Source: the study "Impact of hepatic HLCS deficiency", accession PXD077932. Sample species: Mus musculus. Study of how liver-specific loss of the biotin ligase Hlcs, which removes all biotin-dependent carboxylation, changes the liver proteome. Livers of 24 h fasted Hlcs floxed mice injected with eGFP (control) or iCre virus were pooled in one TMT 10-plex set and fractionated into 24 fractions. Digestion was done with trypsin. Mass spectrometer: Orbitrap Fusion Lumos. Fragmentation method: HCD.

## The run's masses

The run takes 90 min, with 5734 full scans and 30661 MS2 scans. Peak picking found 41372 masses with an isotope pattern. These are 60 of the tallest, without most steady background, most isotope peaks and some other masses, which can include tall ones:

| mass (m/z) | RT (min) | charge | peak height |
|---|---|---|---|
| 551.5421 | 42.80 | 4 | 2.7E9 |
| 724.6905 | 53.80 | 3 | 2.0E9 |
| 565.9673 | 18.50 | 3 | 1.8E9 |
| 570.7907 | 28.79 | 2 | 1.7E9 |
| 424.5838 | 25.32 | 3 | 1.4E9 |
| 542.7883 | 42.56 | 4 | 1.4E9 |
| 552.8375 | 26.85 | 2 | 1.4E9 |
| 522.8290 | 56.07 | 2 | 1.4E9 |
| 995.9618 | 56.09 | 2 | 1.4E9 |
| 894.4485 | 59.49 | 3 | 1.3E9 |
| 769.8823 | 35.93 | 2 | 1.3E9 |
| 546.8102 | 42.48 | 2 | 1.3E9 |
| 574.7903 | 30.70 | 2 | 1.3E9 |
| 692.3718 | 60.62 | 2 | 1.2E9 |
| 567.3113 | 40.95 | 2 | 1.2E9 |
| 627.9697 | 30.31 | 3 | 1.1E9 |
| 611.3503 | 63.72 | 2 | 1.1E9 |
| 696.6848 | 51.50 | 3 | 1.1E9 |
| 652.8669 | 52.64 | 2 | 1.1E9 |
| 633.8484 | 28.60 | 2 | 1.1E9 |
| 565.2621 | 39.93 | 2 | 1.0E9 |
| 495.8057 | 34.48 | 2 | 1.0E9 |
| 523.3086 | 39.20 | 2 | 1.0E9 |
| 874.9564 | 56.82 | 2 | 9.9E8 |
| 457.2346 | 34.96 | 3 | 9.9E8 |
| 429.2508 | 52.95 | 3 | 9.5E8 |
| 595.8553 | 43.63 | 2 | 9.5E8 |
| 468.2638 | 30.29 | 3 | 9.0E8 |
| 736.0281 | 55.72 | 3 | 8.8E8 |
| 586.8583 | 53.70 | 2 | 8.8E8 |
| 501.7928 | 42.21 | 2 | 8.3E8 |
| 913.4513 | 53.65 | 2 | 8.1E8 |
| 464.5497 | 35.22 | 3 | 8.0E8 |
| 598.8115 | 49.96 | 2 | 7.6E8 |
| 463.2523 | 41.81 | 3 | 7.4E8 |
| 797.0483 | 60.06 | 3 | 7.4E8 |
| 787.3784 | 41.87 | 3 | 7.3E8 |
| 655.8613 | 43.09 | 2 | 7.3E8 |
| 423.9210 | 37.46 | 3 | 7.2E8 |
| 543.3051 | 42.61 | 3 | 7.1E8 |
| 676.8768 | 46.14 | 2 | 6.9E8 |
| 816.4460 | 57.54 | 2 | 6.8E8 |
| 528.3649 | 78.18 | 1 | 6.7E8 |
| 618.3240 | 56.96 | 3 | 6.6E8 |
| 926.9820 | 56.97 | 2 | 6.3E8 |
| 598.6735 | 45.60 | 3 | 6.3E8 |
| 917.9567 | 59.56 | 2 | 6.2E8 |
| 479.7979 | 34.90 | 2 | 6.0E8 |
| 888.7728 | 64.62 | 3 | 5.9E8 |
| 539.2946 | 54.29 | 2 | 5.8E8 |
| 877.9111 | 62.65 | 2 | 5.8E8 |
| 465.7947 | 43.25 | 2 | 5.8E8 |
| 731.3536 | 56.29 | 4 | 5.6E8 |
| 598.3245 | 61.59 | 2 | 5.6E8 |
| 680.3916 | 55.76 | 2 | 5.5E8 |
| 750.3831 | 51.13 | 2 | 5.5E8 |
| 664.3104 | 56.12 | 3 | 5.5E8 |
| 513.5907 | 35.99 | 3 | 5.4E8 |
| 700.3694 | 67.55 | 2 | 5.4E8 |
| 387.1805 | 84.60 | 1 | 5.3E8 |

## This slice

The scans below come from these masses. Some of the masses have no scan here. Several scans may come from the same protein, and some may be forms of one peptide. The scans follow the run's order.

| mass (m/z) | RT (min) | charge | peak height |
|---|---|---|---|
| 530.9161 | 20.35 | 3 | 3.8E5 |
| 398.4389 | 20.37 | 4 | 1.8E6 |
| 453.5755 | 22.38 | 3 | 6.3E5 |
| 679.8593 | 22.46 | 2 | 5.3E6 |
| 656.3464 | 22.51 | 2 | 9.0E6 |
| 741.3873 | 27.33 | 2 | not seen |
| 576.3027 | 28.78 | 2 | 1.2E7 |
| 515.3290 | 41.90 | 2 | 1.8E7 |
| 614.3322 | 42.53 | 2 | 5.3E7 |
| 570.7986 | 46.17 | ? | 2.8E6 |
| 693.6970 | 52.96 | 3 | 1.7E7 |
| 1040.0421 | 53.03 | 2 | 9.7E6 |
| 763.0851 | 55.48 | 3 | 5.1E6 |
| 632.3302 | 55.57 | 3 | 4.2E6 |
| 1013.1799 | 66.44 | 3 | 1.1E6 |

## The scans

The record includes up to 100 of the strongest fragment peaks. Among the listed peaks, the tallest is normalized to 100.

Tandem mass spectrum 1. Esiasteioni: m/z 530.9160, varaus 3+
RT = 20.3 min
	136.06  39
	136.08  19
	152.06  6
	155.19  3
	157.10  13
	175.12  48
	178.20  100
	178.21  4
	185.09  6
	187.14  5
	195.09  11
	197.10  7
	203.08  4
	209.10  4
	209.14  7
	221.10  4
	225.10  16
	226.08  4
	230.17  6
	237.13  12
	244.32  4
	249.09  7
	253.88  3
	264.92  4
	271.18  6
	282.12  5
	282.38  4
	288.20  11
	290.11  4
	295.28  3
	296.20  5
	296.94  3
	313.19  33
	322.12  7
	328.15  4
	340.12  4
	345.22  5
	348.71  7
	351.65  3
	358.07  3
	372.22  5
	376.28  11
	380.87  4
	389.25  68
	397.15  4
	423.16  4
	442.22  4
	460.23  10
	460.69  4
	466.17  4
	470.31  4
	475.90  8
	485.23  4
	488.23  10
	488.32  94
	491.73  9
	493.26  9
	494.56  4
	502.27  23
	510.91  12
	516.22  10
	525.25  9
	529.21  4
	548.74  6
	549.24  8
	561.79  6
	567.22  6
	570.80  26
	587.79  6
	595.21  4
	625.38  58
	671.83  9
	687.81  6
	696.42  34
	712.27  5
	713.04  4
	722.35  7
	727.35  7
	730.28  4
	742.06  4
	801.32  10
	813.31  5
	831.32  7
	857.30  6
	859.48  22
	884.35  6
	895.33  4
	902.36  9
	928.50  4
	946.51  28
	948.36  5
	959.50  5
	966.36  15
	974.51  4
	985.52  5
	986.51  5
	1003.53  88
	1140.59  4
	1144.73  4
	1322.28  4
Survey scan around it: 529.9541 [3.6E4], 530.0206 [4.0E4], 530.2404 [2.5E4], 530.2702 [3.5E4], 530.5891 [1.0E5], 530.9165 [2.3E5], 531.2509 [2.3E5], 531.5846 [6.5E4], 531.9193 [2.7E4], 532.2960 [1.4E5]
Fragment assignments:
ion	m/z
y1 +R	175.12
y2 +I	288.20
y3 +T	389.25
y4 +V	488.32
y5 +H	625.38
y5(2+)	313.19
y6 +A	696.42
y6(2+)	348.71
y7 +Y	859.48
y8 +S	946.51
y9 +G	1003.53
y9(2+)	502.27
y10 +H	1140.59
y10(2+)	570.80
y12(2+) +DS	671.83
y13(2+) +T	722.35
b2 +M[Oxidation]T	249.09
b8	895.33
b9 +A	966.36
y2-17	271.18
y3-17	372.22
y4-18	470.31
y8-18	928.50
y9-18	985.52
y9-17	986.51
y9-18(2+)	493.26
y10-18(2+)	561.79
b2-64	185.09
b8-64	831.32
b9-64	902.36
b9-18	948.36
a2	221.10
internal-HG	195.09
internal-SH-28	197.10
internal-AH	209.10
internal-HV-28	209.14
internal-SH	225.10
internal-HV	237.13
internal-SHG	282.12
internal-DSH-18	322.12
internal-DSH	340.12
internal-DSHG	397.15
imm. Y	136.08
Assignment: M[Oxidation]TDSHGSYAHVTIR (secure)

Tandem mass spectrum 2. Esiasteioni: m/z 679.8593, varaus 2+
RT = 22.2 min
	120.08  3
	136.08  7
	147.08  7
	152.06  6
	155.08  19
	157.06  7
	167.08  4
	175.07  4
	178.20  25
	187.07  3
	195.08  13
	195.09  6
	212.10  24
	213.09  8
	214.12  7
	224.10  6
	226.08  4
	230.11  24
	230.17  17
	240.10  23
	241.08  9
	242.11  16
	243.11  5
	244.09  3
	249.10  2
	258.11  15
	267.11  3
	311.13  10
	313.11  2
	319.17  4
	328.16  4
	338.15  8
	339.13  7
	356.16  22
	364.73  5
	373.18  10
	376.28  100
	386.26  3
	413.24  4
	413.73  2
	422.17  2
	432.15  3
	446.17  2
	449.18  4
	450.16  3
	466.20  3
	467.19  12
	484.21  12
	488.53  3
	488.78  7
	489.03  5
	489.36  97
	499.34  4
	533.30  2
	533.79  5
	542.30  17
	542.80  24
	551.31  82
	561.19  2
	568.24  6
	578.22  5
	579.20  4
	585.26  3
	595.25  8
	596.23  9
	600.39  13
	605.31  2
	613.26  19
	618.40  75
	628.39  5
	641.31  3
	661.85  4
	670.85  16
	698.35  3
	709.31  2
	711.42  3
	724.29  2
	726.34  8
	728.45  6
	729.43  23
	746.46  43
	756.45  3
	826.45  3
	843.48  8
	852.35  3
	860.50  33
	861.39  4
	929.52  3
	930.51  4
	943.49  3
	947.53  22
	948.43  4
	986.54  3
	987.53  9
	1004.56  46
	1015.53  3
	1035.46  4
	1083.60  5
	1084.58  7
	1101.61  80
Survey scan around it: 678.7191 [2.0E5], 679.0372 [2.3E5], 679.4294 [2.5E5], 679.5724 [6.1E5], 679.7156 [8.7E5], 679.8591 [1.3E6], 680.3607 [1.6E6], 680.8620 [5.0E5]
Fragment assignments:
ion	m/z
y1 +K[TMT6plex]	376.28
y2 +I	489.36
y3 +E	618.40
y4 +Q	746.46
y5 +N	860.50
y6 +S	947.53
y7 +G	1004.56
y8 +P	1101.61
y8(2+)	551.31
b2 +QE	258.11
b6	613.26
y3-18	600.39
y4-18	728.45
y4-17	729.43
y5-17	843.48
y6-18	929.52
y6-17	930.51
y7-18	986.54
y7-17	987.53
y8-18	1083.60
y8-17	1084.58
y8-18(2+)	542.30
y8-17(2+)	542.80
b2-18	240.10
b2-17	241.08
b6-18	595.25
b6-17	596.23
b7-17	724.29
b8-18	852.35
a2	230.11
a6	585.26
precursor-18(2+)	670.85
internal-PG	155.08
internal-PGS-18	224.10
internal-PGS	242.11
internal-NQ	243.11
internal-PGSN	356.16
internal-PGSNQ	484.21
whole tag	230.17
Assignment: QEPGSNQEIK[TMT6plex] (secure)

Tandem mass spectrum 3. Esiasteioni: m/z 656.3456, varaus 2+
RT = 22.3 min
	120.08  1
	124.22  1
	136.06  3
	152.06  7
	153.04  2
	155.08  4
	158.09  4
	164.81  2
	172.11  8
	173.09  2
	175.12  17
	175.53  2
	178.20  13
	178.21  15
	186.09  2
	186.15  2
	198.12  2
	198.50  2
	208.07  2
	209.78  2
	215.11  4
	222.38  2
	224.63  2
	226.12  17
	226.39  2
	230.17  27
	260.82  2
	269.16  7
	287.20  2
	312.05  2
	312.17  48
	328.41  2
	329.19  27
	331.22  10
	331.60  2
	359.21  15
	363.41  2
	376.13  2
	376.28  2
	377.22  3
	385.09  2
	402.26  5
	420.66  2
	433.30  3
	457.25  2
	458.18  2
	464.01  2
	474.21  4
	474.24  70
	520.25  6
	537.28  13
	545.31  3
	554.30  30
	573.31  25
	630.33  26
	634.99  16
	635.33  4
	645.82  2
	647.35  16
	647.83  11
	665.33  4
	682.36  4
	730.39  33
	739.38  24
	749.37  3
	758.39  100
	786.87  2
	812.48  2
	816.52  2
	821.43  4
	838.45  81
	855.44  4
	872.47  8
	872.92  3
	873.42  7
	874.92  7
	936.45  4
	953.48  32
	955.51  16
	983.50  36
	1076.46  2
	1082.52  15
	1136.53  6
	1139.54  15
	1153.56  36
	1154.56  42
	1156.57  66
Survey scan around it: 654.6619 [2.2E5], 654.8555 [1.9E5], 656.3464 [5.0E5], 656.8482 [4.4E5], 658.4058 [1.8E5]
Fragment assignments:
ion	m/z
y1 +R	175.12
y3 +PG	329.19
y4 +Q	457.25
y5 +P	554.30
y6 +Q	682.36
y7 +G	739.38
y8 +V	838.45
y9 +D	953.48
b1 +[TMT6plex]-E	359.21
b2 +D	474.24
b3 +V	573.31
b4 +G	630.33
b5 +Q	758.39
b6 +P	855.44
b7 +Q	983.50
y1-17	158.09
y2-17	215.11
y3-17	312.17
y5-17	537.28
y6-17	665.33
y8-17	821.43
y9-17	936.45
a1	331.22
a3	545.31
a5	730.39
a7	955.51
precursor-17(2+)	647.83
internal-PG	155.08
internal-GQ	186.09
internal-QP-28	198.12
internal-QP	226.12
whole tag	230.17
Assignment: [TMT6plex]-EDVGQPQPGR (secure)

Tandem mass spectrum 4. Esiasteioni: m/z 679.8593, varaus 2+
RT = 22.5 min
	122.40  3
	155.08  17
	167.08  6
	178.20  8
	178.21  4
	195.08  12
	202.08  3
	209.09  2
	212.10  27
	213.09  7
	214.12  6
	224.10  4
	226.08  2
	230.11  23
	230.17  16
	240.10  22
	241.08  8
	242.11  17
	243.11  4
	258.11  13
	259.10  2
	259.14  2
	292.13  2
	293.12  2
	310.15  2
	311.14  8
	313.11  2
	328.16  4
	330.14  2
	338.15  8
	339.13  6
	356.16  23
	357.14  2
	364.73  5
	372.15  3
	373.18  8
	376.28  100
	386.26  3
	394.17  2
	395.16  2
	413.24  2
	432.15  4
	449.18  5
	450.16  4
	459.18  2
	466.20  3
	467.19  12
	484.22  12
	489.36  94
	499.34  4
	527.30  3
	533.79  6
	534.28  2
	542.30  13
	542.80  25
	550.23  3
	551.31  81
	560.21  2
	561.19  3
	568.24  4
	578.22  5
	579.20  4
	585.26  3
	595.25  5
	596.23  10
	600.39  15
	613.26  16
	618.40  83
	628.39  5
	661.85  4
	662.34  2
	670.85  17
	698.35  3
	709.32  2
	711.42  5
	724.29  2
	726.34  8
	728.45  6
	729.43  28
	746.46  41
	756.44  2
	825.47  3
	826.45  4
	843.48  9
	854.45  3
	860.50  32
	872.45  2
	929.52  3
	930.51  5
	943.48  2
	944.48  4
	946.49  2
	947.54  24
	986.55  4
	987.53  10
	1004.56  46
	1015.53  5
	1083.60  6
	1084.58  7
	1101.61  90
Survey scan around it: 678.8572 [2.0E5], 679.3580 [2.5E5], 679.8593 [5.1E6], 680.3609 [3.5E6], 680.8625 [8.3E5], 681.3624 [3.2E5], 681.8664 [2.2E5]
The same precursor as scan 2 and at about the same time. Recurring here: scan 2's y2, y3, y4, y5, y6, y7, y8 and y8(2+).
Fragment assignments:
ion	m/z
y1 +K[TMT6plex]	376.28
y2 +I	489.36
y3 +E	618.40
y4 +Q	746.46
y5 +N	860.50
y6 +S	947.54
y7 +G	1004.56
y8 +P	1101.61
y8(2+)	551.31
b2 +QE	258.11
b6	613.26
y3-18	600.39
y4-18	728.45
y4-17	729.43
y5-17	843.48
y6-18	929.52
y6-17	930.51
y7-18	986.55
y7-17	987.53
y8-18	1083.60
y8-17	1084.58
y8-18(2+)	542.30
y8-17(2+)	542.80
b2-18	240.10
b2-17	241.08
b4-18	394.17
b4-17	395.16
b6-18	595.25
b6-17	596.23
b7-17	724.29
a2	230.11
a6	585.26
precursor-18(2+)	670.85
internal-PG	155.08
internal-SN	202.08
internal-PGS-18	224.10
internal-PGS	242.11
internal-NQ	243.11
internal-GSN	259.10
internal-SNQ	330.14
internal-PGSN	356.16
internal-NQE	372.15
internal-SNQE	459.18
internal-PGSNQ	484.22
whole tag	230.17
Assignment: QEPGSNQEIK[TMT6plex] (secure)

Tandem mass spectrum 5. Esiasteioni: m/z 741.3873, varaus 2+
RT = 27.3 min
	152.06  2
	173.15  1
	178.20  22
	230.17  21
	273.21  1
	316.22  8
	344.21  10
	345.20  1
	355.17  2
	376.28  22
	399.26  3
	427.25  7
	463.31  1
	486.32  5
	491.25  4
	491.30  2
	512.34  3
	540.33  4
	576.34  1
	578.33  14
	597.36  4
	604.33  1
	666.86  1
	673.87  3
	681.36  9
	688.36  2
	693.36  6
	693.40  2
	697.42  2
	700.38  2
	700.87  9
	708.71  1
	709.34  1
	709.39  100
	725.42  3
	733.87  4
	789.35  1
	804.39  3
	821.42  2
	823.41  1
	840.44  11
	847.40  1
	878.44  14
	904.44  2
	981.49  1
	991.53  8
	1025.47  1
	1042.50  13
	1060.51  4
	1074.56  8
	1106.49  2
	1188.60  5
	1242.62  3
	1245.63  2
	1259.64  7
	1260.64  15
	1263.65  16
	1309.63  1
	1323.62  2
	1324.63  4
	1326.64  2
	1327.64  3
Fragment assignments:
ion	m/z
y1 +K[TMT6plex]	376.28
y2 +D	491.30
y3 +S	578.33
y4 +D	693.36
y5 +Q	821.42
y6 +G	878.44
y7 +I	991.53
b1 +[TMT6plex]-N	344.21
b2 +M[Oxidation]	491.25
b3 +I	604.33
b6 +GQD	904.44
b8 +SD	1106.49
y5-17	804.39
y8-64	1074.56
b2-64	427.25
b3-64	540.33
b4-64	597.36
b5-64	725.42
b6-64	840.44
b8-64	1042.50
a1	316.22
a3	576.34
precursor-64(2+)	709.39
whole tag	230.17
Assignment: [TMT6plex]-NM[Oxidation]IGQDSDK[TMT6plex] (secure)

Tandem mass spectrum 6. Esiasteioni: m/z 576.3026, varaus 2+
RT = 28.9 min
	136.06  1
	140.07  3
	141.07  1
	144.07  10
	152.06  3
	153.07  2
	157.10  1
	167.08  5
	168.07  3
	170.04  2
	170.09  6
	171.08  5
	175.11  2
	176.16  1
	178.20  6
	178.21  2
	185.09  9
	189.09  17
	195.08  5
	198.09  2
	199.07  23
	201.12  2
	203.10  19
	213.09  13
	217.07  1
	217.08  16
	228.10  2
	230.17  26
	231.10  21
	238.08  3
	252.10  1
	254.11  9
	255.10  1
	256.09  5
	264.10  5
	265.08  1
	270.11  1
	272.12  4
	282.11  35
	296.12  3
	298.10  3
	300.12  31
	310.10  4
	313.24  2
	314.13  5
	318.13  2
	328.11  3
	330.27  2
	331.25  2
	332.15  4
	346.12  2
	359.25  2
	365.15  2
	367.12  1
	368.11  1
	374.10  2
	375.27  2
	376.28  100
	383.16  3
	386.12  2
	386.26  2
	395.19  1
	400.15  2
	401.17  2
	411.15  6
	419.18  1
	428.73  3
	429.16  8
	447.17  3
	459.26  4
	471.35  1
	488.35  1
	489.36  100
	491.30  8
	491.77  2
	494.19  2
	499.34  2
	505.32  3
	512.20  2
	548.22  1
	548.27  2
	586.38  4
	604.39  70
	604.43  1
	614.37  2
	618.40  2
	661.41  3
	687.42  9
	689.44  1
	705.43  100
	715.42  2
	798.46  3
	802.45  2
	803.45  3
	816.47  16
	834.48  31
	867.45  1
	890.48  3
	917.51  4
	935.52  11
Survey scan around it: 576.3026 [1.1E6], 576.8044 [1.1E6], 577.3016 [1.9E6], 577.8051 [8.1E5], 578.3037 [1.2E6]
Fragment assignments:
ion	m/z
y1 +K[TMT6plex]	376.28
y2 +L	489.36
y3 +D	604.39
y4 +T	705.43
y5 +E	834.48
y6 +T	935.52
b2 +DT	217.08
b3 +T	318.13
b4 +E	447.17
b5 +T	548.22
y1-17	359.25
y2-18	471.35
y3-18	586.38
y4-18	687.42
y5-18	816.47
y6-18	917.51
y6-18(2+)	459.26
b2-18	199.07
b3-18	300.12
b4-18	429.16
a2	189.09
a4	419.18
internal-TT-28	175.11
internal-TT-18	185.09
internal-TT	203.10
internal-TE-18	213.09
internal-TE	231.10
internal-TTE-18	314.13
internal-ETD-18	328.11
internal-TTE	332.15
internal-ETD	346.12
whole tag	230.17
Assignment: DTTETDLK[TMT6plex] (secure)

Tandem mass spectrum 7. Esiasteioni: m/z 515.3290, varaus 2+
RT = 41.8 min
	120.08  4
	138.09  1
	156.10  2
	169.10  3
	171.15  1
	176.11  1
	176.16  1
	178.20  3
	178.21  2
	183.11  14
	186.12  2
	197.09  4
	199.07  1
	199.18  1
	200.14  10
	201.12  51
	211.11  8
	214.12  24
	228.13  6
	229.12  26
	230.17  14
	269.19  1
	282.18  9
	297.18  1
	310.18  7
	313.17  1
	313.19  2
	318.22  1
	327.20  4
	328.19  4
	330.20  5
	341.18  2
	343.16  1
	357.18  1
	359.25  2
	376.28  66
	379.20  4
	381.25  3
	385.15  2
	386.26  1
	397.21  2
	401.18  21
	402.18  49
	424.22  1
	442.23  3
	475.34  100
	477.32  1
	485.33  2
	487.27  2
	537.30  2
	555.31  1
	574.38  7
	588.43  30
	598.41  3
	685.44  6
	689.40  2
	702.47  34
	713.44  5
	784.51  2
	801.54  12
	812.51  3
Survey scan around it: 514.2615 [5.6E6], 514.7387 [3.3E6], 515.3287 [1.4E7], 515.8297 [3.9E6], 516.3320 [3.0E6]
Fragment assignments:
ion	m/z
y1 +K[TMT6plex]	376.28
y2 +V	475.34
y3 +I	588.43
y4 +N	702.47
y5 +V	801.54
b2 +EV	229.12
b3 +V	328.19
b4 +N	442.23
b5 +I	555.31
y1-17	359.25
y4-17	685.44
y5-17	784.51
b2-18	211.11
b3-18	310.18
b4-18	424.22
b5-18	537.30
a2	201.12
internal-VN-28	186.12
internal-NI-28	200.14
internal-VN	214.12
internal-NI	228.13
internal-VVN	313.19
internal-VNI	327.20
whole tag	230.17
Assignment: EVVNIVK[TMT6plex] (secure)

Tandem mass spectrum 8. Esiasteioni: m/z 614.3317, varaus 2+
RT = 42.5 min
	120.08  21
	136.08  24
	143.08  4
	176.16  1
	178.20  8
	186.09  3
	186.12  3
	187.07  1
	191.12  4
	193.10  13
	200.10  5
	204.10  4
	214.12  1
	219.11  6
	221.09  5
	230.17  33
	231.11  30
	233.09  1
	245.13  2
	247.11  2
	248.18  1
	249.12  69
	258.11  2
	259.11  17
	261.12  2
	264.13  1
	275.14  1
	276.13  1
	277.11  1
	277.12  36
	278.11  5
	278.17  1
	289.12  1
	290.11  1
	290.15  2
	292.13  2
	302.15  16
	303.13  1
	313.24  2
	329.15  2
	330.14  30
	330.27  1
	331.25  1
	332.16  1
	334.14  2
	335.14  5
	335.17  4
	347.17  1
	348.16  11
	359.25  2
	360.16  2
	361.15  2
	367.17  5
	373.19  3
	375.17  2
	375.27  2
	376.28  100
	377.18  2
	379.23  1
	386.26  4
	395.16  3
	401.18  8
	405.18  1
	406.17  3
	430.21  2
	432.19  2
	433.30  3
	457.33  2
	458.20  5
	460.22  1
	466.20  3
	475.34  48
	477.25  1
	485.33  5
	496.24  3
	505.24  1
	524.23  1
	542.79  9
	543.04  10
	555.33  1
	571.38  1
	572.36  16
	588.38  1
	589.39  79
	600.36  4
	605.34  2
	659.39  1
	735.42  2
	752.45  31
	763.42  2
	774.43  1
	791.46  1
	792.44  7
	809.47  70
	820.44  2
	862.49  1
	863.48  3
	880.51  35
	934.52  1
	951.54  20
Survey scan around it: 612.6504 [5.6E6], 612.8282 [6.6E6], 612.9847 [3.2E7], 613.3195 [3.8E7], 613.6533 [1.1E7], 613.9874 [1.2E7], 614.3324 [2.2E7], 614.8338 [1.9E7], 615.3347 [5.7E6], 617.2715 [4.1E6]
Fragment assignments:
ion	m/z
y1 +K[TMT6plex]	376.28
y2 +V	475.34
y3 +N	589.39
y4 +Y	752.45
y5 +G	809.47
y6 +A	880.51
y7 +A	951.54
b2 +EF	277.12
b3 +A	348.16
y1-17	359.25
y2-18	457.33
y3-18	571.38
y3-17	572.36
y4-17	735.42
y5-17	792.44
y6-17	863.48
y7-17	934.52
b2-18	259.11
b3-18	330.14
b4-18	401.18
b5-18	458.20
a2	249.12
internal-AA	143.08
internal-NV-28	186.12
internal-FA-28	191.12
internal-GY-28	193.10
internal-AAG	200.10
internal-NV	214.12
internal-FA	219.11
internal-GY	221.09
internal-YN	278.11
internal-FAA	290.15
internal-AGY	292.13
internal-GYN	335.14
internal-FAAG	347.17
internal-YNV	377.18
internal-AGYN	406.17
imm. F	120.08
imm. Y	136.08
whole tag	230.17
Assignment: EFAAGYNVK[TMT6plex] (secure)

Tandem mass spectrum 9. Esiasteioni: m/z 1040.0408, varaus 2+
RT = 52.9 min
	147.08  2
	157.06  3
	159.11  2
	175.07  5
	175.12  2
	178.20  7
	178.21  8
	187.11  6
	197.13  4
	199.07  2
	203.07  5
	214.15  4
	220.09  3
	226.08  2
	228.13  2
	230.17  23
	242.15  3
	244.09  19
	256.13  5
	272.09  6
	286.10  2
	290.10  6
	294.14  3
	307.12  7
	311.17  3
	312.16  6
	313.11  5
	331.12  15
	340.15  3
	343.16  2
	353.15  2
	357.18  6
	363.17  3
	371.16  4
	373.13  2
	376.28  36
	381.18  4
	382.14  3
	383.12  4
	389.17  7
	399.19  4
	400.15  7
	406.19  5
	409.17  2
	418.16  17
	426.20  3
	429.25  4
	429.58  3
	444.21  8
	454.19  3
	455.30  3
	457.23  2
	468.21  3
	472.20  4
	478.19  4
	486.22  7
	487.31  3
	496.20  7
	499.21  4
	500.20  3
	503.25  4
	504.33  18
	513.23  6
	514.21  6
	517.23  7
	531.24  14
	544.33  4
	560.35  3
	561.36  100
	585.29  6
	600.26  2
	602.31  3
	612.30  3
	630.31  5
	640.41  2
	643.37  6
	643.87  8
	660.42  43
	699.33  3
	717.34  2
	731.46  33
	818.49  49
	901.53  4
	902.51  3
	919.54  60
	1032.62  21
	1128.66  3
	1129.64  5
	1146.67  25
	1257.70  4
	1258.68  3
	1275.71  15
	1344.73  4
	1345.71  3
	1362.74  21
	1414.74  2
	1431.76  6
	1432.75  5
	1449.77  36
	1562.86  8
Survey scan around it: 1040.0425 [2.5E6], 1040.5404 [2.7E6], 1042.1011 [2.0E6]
Fragment assignments:
ion	m/z
y1 +K[TMT6plex]	376.28
y2 +Q	504.33
y3 +G	561.36
y4 +V	660.42
y5 +A	731.46
y6 +S	818.49
y7 +T	919.54
y8 +L	1032.62
y9 +N	1146.67
y10 +E	1275.71
y11 +S	1362.74
y12 +S	1449.77
y13 +L	1562.86
b2 +VS	187.11
b4 +SD	389.17
b5 +Q	517.23
b6 +L	630.31
b7 +S	717.34
y2-17	487.31
y3-17	544.33
y7-18	901.53
y7-17	902.51
y9-18	1128.66
y9-17	1129.64
y10-18	1257.70
y10-17	1258.68
y11-18	1344.73
y11-17	1345.71
y12-18	1431.76
y12-17	1432.75
b3-18	256.13
b4-18	371.16
b5-18	499.21
b5-17	500.20
b6-18	612.30
b7-18	699.33
a2	159.11
a6	602.31
internal-SS-28	147.08
internal-SS-18	157.06
internal-SS	175.07
internal-SD	203.07
internal-QL-28	214.15
internal-NL	228.13
internal-QL	242.15
internal-DQ	244.09
internal-SSD-18	272.09
internal-SSD	290.10
internal-SDQ-18	313.11
internal-SDQ	331.12
internal-DQL	357.18
internal-SSDQ	418.16
internal-SDQL	444.21
whole tag	230.17
Assignment: VSSDQLSSENLTSAVGQK[TMT6plex] (secure)

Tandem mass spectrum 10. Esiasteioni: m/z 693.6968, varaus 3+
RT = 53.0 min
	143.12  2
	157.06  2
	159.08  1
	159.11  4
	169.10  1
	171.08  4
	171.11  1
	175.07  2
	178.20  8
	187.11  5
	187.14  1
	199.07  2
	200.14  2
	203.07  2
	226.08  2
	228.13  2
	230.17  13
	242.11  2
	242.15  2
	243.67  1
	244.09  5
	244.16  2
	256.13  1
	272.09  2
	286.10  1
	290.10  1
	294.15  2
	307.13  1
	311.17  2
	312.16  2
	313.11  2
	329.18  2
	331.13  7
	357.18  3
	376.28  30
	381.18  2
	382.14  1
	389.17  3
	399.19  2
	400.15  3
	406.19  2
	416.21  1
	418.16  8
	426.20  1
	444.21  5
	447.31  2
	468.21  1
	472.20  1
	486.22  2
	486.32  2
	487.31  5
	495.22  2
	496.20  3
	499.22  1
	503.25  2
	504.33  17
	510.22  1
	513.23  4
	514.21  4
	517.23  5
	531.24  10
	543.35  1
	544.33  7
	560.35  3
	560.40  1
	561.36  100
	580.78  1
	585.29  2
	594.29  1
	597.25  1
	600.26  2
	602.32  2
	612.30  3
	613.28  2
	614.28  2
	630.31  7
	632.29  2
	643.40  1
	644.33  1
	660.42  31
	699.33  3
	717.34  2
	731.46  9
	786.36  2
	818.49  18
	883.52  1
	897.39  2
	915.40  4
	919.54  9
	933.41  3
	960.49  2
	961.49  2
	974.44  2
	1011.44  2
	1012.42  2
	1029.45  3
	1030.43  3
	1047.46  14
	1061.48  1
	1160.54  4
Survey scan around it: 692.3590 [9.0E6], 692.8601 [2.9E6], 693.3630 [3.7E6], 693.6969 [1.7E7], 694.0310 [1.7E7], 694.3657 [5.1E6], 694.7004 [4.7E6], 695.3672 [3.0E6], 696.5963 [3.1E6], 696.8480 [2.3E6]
The same neutral mass as scan 9, in a different charge state and at about the same time. Shared peaks include that scan's b7, y1, y2, y3, y4, y5, y6 and y7.
Fragment assignments:
ion	m/z
y1 +K[TMT6plex]	376.28
y2 +Q	504.33
y3 +G	561.36
y4 +V	660.42
y5 +A	731.46
y6 +S	818.49
y7 +T	919.54
b2 +VS	187.11
b4 +SD	389.17
b5 +Q	517.23
b6 +L	630.31
b7 +S	717.34
b9 +SE	933.41
b10 +N	1047.46
b11 +L	1160.54
y2-18	486.32
y2-17	487.31
y2-17(2+)	244.16
y3-18	543.35
y3-17	544.33
y4-17	643.40
b2-18	169.10
b3-18	256.13
b5-18	499.22
b6-18	612.30
b6-17	613.28
b7-18	699.33
b8-18	786.36
b9-18	915.40
b10-18	1029.45
b10-17	1030.43
a2	159.11
a6	602.32
internal-AV-28	143.12
internal-SS-18	157.06
internal-SA	159.08
internal-AV	171.11
internal-SS	175.07
internal-NL-28	200.14
internal-SD	203.07
internal-NL	228.13
internal-QL	242.15
internal-DQ	244.09
internal-SSD-18	272.09
internal-SSD	290.10
internal-QLS-18	311.17
internal-SDQ-18	313.11
internal-QLS	329.18
internal-SDQ	331.13
internal-DQL	357.18
internal-QLSS	416.21
internal-SSDQ	418.16
internal-SDQL	444.21
whole tag	230.17
Assignment: VSSDQLSSENLTSAVGQK[TMT6plex] (secure)

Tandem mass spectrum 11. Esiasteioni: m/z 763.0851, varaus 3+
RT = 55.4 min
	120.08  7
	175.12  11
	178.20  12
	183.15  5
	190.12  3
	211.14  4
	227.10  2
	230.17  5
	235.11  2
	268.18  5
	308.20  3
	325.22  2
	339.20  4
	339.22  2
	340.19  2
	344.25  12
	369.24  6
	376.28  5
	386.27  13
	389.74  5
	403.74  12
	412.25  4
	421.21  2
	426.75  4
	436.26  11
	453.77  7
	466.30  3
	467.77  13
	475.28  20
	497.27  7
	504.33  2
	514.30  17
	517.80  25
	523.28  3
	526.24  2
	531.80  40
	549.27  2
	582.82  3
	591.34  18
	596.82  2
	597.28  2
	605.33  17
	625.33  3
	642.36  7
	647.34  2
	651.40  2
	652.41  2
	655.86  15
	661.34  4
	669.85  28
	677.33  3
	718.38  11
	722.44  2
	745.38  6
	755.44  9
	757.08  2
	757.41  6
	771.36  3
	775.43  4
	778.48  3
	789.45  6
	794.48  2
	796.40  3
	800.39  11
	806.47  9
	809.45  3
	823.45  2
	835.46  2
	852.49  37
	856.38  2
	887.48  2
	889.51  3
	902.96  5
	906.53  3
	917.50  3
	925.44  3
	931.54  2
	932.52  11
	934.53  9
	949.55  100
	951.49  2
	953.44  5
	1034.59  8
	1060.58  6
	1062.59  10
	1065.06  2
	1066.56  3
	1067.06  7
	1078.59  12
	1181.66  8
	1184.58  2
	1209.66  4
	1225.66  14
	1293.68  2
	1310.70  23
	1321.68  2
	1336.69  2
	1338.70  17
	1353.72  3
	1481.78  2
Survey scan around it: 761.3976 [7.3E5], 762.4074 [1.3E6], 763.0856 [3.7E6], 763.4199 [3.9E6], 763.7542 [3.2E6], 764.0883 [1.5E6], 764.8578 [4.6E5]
Fragment assignments:
ion	m/z
y1 +R	175.12
y4 +PLE	514.30
y5 +Q	642.36
y6 +L	755.44
y7 +P	852.49
y7(2+)	426.75
y8 +P	949.55
y8(2+)	475.28
y9 +E	1078.59
y10 +F	1225.66
y11 +Q	1353.72
y12 +Q	1481.78
y15(2+) +PPE	902.96
y16(2+) +P	951.49
b1 +[TMT6plex]-R	386.27
b4(2+) +PPP	339.22
b5 +E	806.47
b5(2+)	403.74
b6 +Q	934.53
b6(2+)	467.77
b7 +Q	1062.59
b7(2+)	531.80
b8 +F	1209.66
b8(2+)	605.33
b9 +E	1338.70
b9(2+)	669.85
b10(2+) +P	718.38
b12(2+) +PL	823.45
b13(2+) +Q	887.48
y4-17	497.27
y5-17	625.33
y7-17	835.46
y8-18	931.54
y8-17	932.52
y9-18	1060.58
y11-17	1336.69
b2-17	466.30
b5-17	789.45
b6-17	917.50
b7-17(2+)	523.28
b8-17(2+)	596.82
b9-17	1321.68
b9-17(2+)	661.34
a5	778.48
a6	906.53
a7	1034.59
a8	1181.66
a9	1310.70
precursor-18(3+)	757.08
precursor-17(3+)	757.41
internal-PL-28	183.15
internal-PL	211.14
internal-PE	227.10
internal-PPL	308.20
internal-PLQ	339.20
internal-PLE	340.19
internal-PPPE	421.21
internal-PPLQ	436.26
internal-PPPEQ	549.27
internal-PPPEQQ	677.33
imm. F	120.08
whole tag	230.17
Assignment: [TMT6plex]-RPPPEQQFEPPLQPLER (secure)

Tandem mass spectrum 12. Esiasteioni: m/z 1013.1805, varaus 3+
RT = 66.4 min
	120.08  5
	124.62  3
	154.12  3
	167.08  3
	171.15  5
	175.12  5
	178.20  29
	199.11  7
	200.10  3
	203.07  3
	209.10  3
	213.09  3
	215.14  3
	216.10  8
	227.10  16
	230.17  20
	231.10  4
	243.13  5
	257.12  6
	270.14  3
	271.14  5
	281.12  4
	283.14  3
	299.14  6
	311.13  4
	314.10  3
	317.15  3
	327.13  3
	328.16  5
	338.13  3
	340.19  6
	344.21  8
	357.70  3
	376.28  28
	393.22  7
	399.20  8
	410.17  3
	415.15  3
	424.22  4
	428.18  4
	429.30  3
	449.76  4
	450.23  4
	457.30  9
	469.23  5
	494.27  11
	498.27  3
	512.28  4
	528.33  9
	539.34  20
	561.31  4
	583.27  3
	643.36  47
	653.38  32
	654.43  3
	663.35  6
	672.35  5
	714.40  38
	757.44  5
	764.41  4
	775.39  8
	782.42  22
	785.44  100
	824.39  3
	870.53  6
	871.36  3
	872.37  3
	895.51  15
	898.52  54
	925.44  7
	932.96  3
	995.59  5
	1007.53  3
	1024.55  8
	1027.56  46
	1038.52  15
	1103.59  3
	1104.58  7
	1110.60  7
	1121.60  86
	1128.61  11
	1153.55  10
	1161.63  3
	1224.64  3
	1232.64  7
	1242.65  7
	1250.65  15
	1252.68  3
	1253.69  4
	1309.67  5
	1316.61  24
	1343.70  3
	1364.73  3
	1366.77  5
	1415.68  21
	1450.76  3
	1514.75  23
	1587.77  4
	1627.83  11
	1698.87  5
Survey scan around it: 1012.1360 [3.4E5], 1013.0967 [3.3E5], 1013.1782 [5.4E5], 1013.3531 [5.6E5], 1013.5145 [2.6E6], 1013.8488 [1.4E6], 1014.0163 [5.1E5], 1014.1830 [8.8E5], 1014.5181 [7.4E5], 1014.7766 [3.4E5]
Fragment assignments:
ion	m/z
y1 +K[TMT6plex]	376.28
y2 +Y	539.34
y3 +N	653.38
y4 +E	782.42
y5 +L	895.51
y6 +E	1024.55
y7 +P	1121.60
y7(2+)	561.31
y8 +E	1250.65
y10 +SL	1450.76
b1 +[TMT6plex]-N	344.21
b2 +L	457.30
b3 +A	528.33
b4 +D	643.36
b5 +A	714.40
b6 +A	785.44
b7 +I	898.52
b8 +E	1027.56
b9 +T	1128.61
b10 +N	1242.65
b11 +T	1343.70
b13 +ED	1587.77
y4-18	764.41
y6-17	1007.53
y7-18	1103.59
y7-17	1104.58
y8-18	1232.64
b9-18	1110.60
b10-18	1224.64
a2	429.30
a6	757.44
a7	870.53
internal-EP-28	199.11
internal-DS	203.07
internal-ET-18	213.09
internal-IE-28	215.14
internal-TN	216.10
internal-EP	227.10
internal-ET	231.10
internal-IE	243.13
internal-TNT-18	299.14
internal-TNT	317.15
internal-LEP	340.19
internal-LEPE	469.23
internal-PELEN	583.27
whole tag	230.17
Assignment: [TMT6plex]-NLADAAIETNTEDSLEPELENYK[TMT6plex] (secure)

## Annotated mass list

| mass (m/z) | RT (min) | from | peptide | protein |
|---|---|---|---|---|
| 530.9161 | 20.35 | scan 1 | M[Oxidation]TDSHGSYAHVTIR | Vwa8 |
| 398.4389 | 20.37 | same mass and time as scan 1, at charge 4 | M[Oxidation]TDSHGSYAHVTIR | Vwa8 |
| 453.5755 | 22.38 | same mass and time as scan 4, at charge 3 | QEPGSNQEIK[TMT6plex] | Gpx4 |
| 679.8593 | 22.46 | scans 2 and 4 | QEPGSNQEIK[TMT6plex] | Gpx4 |
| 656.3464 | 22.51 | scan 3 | [TMT6plex]-EDVGQPQPGR | Tagln2 |
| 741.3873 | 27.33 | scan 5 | [TMT6plex]-NM[Oxidation]IGQDSDK[TMT6plex] | Vwa8 |
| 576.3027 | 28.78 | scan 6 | DTTETDLK[TMT6plex] | Vwa8 |
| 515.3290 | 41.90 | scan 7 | EVVNIVK[TMT6plex] | Vwa8 |
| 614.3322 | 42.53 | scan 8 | EFAAGYNVK[TMT6plex] | Gpx4 |
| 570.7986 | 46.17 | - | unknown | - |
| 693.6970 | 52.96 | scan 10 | VSSDQLSSENLTSAVGQK[TMT6plex] | Vwa8 |
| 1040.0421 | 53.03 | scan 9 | VSSDQLSSENLTSAVGQK[TMT6plex] | Vwa8 |
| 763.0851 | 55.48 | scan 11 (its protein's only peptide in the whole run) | [TMT6plex]-RPPPEQQFEPPLQPLER | Ado (rests on one peptide) |
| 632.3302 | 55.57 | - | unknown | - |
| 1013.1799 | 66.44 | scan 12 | [TMT6plex]-NLADAAIETNTEDSLEPELENYK[TMT6plex] | Vwa8 |

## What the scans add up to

- Scans 1, 5, 6, 7, 9, 10 and 12: 6 peptides of von Willebrand factor A domain-containing protein 8 (Vwa8, Q8CC88). These scans cover residues 138-145, 381-394, 700-722, 978-984, 1334-1351 and 1526-1534 of its 1905 residues.
- Scans 2, 4 and 8: 2 peptides of Phospholipid hydroperoxide glutathione peroxidase GPX4 (Gpx4, O70325). These scans cover residues 108-126 of its 197 residues.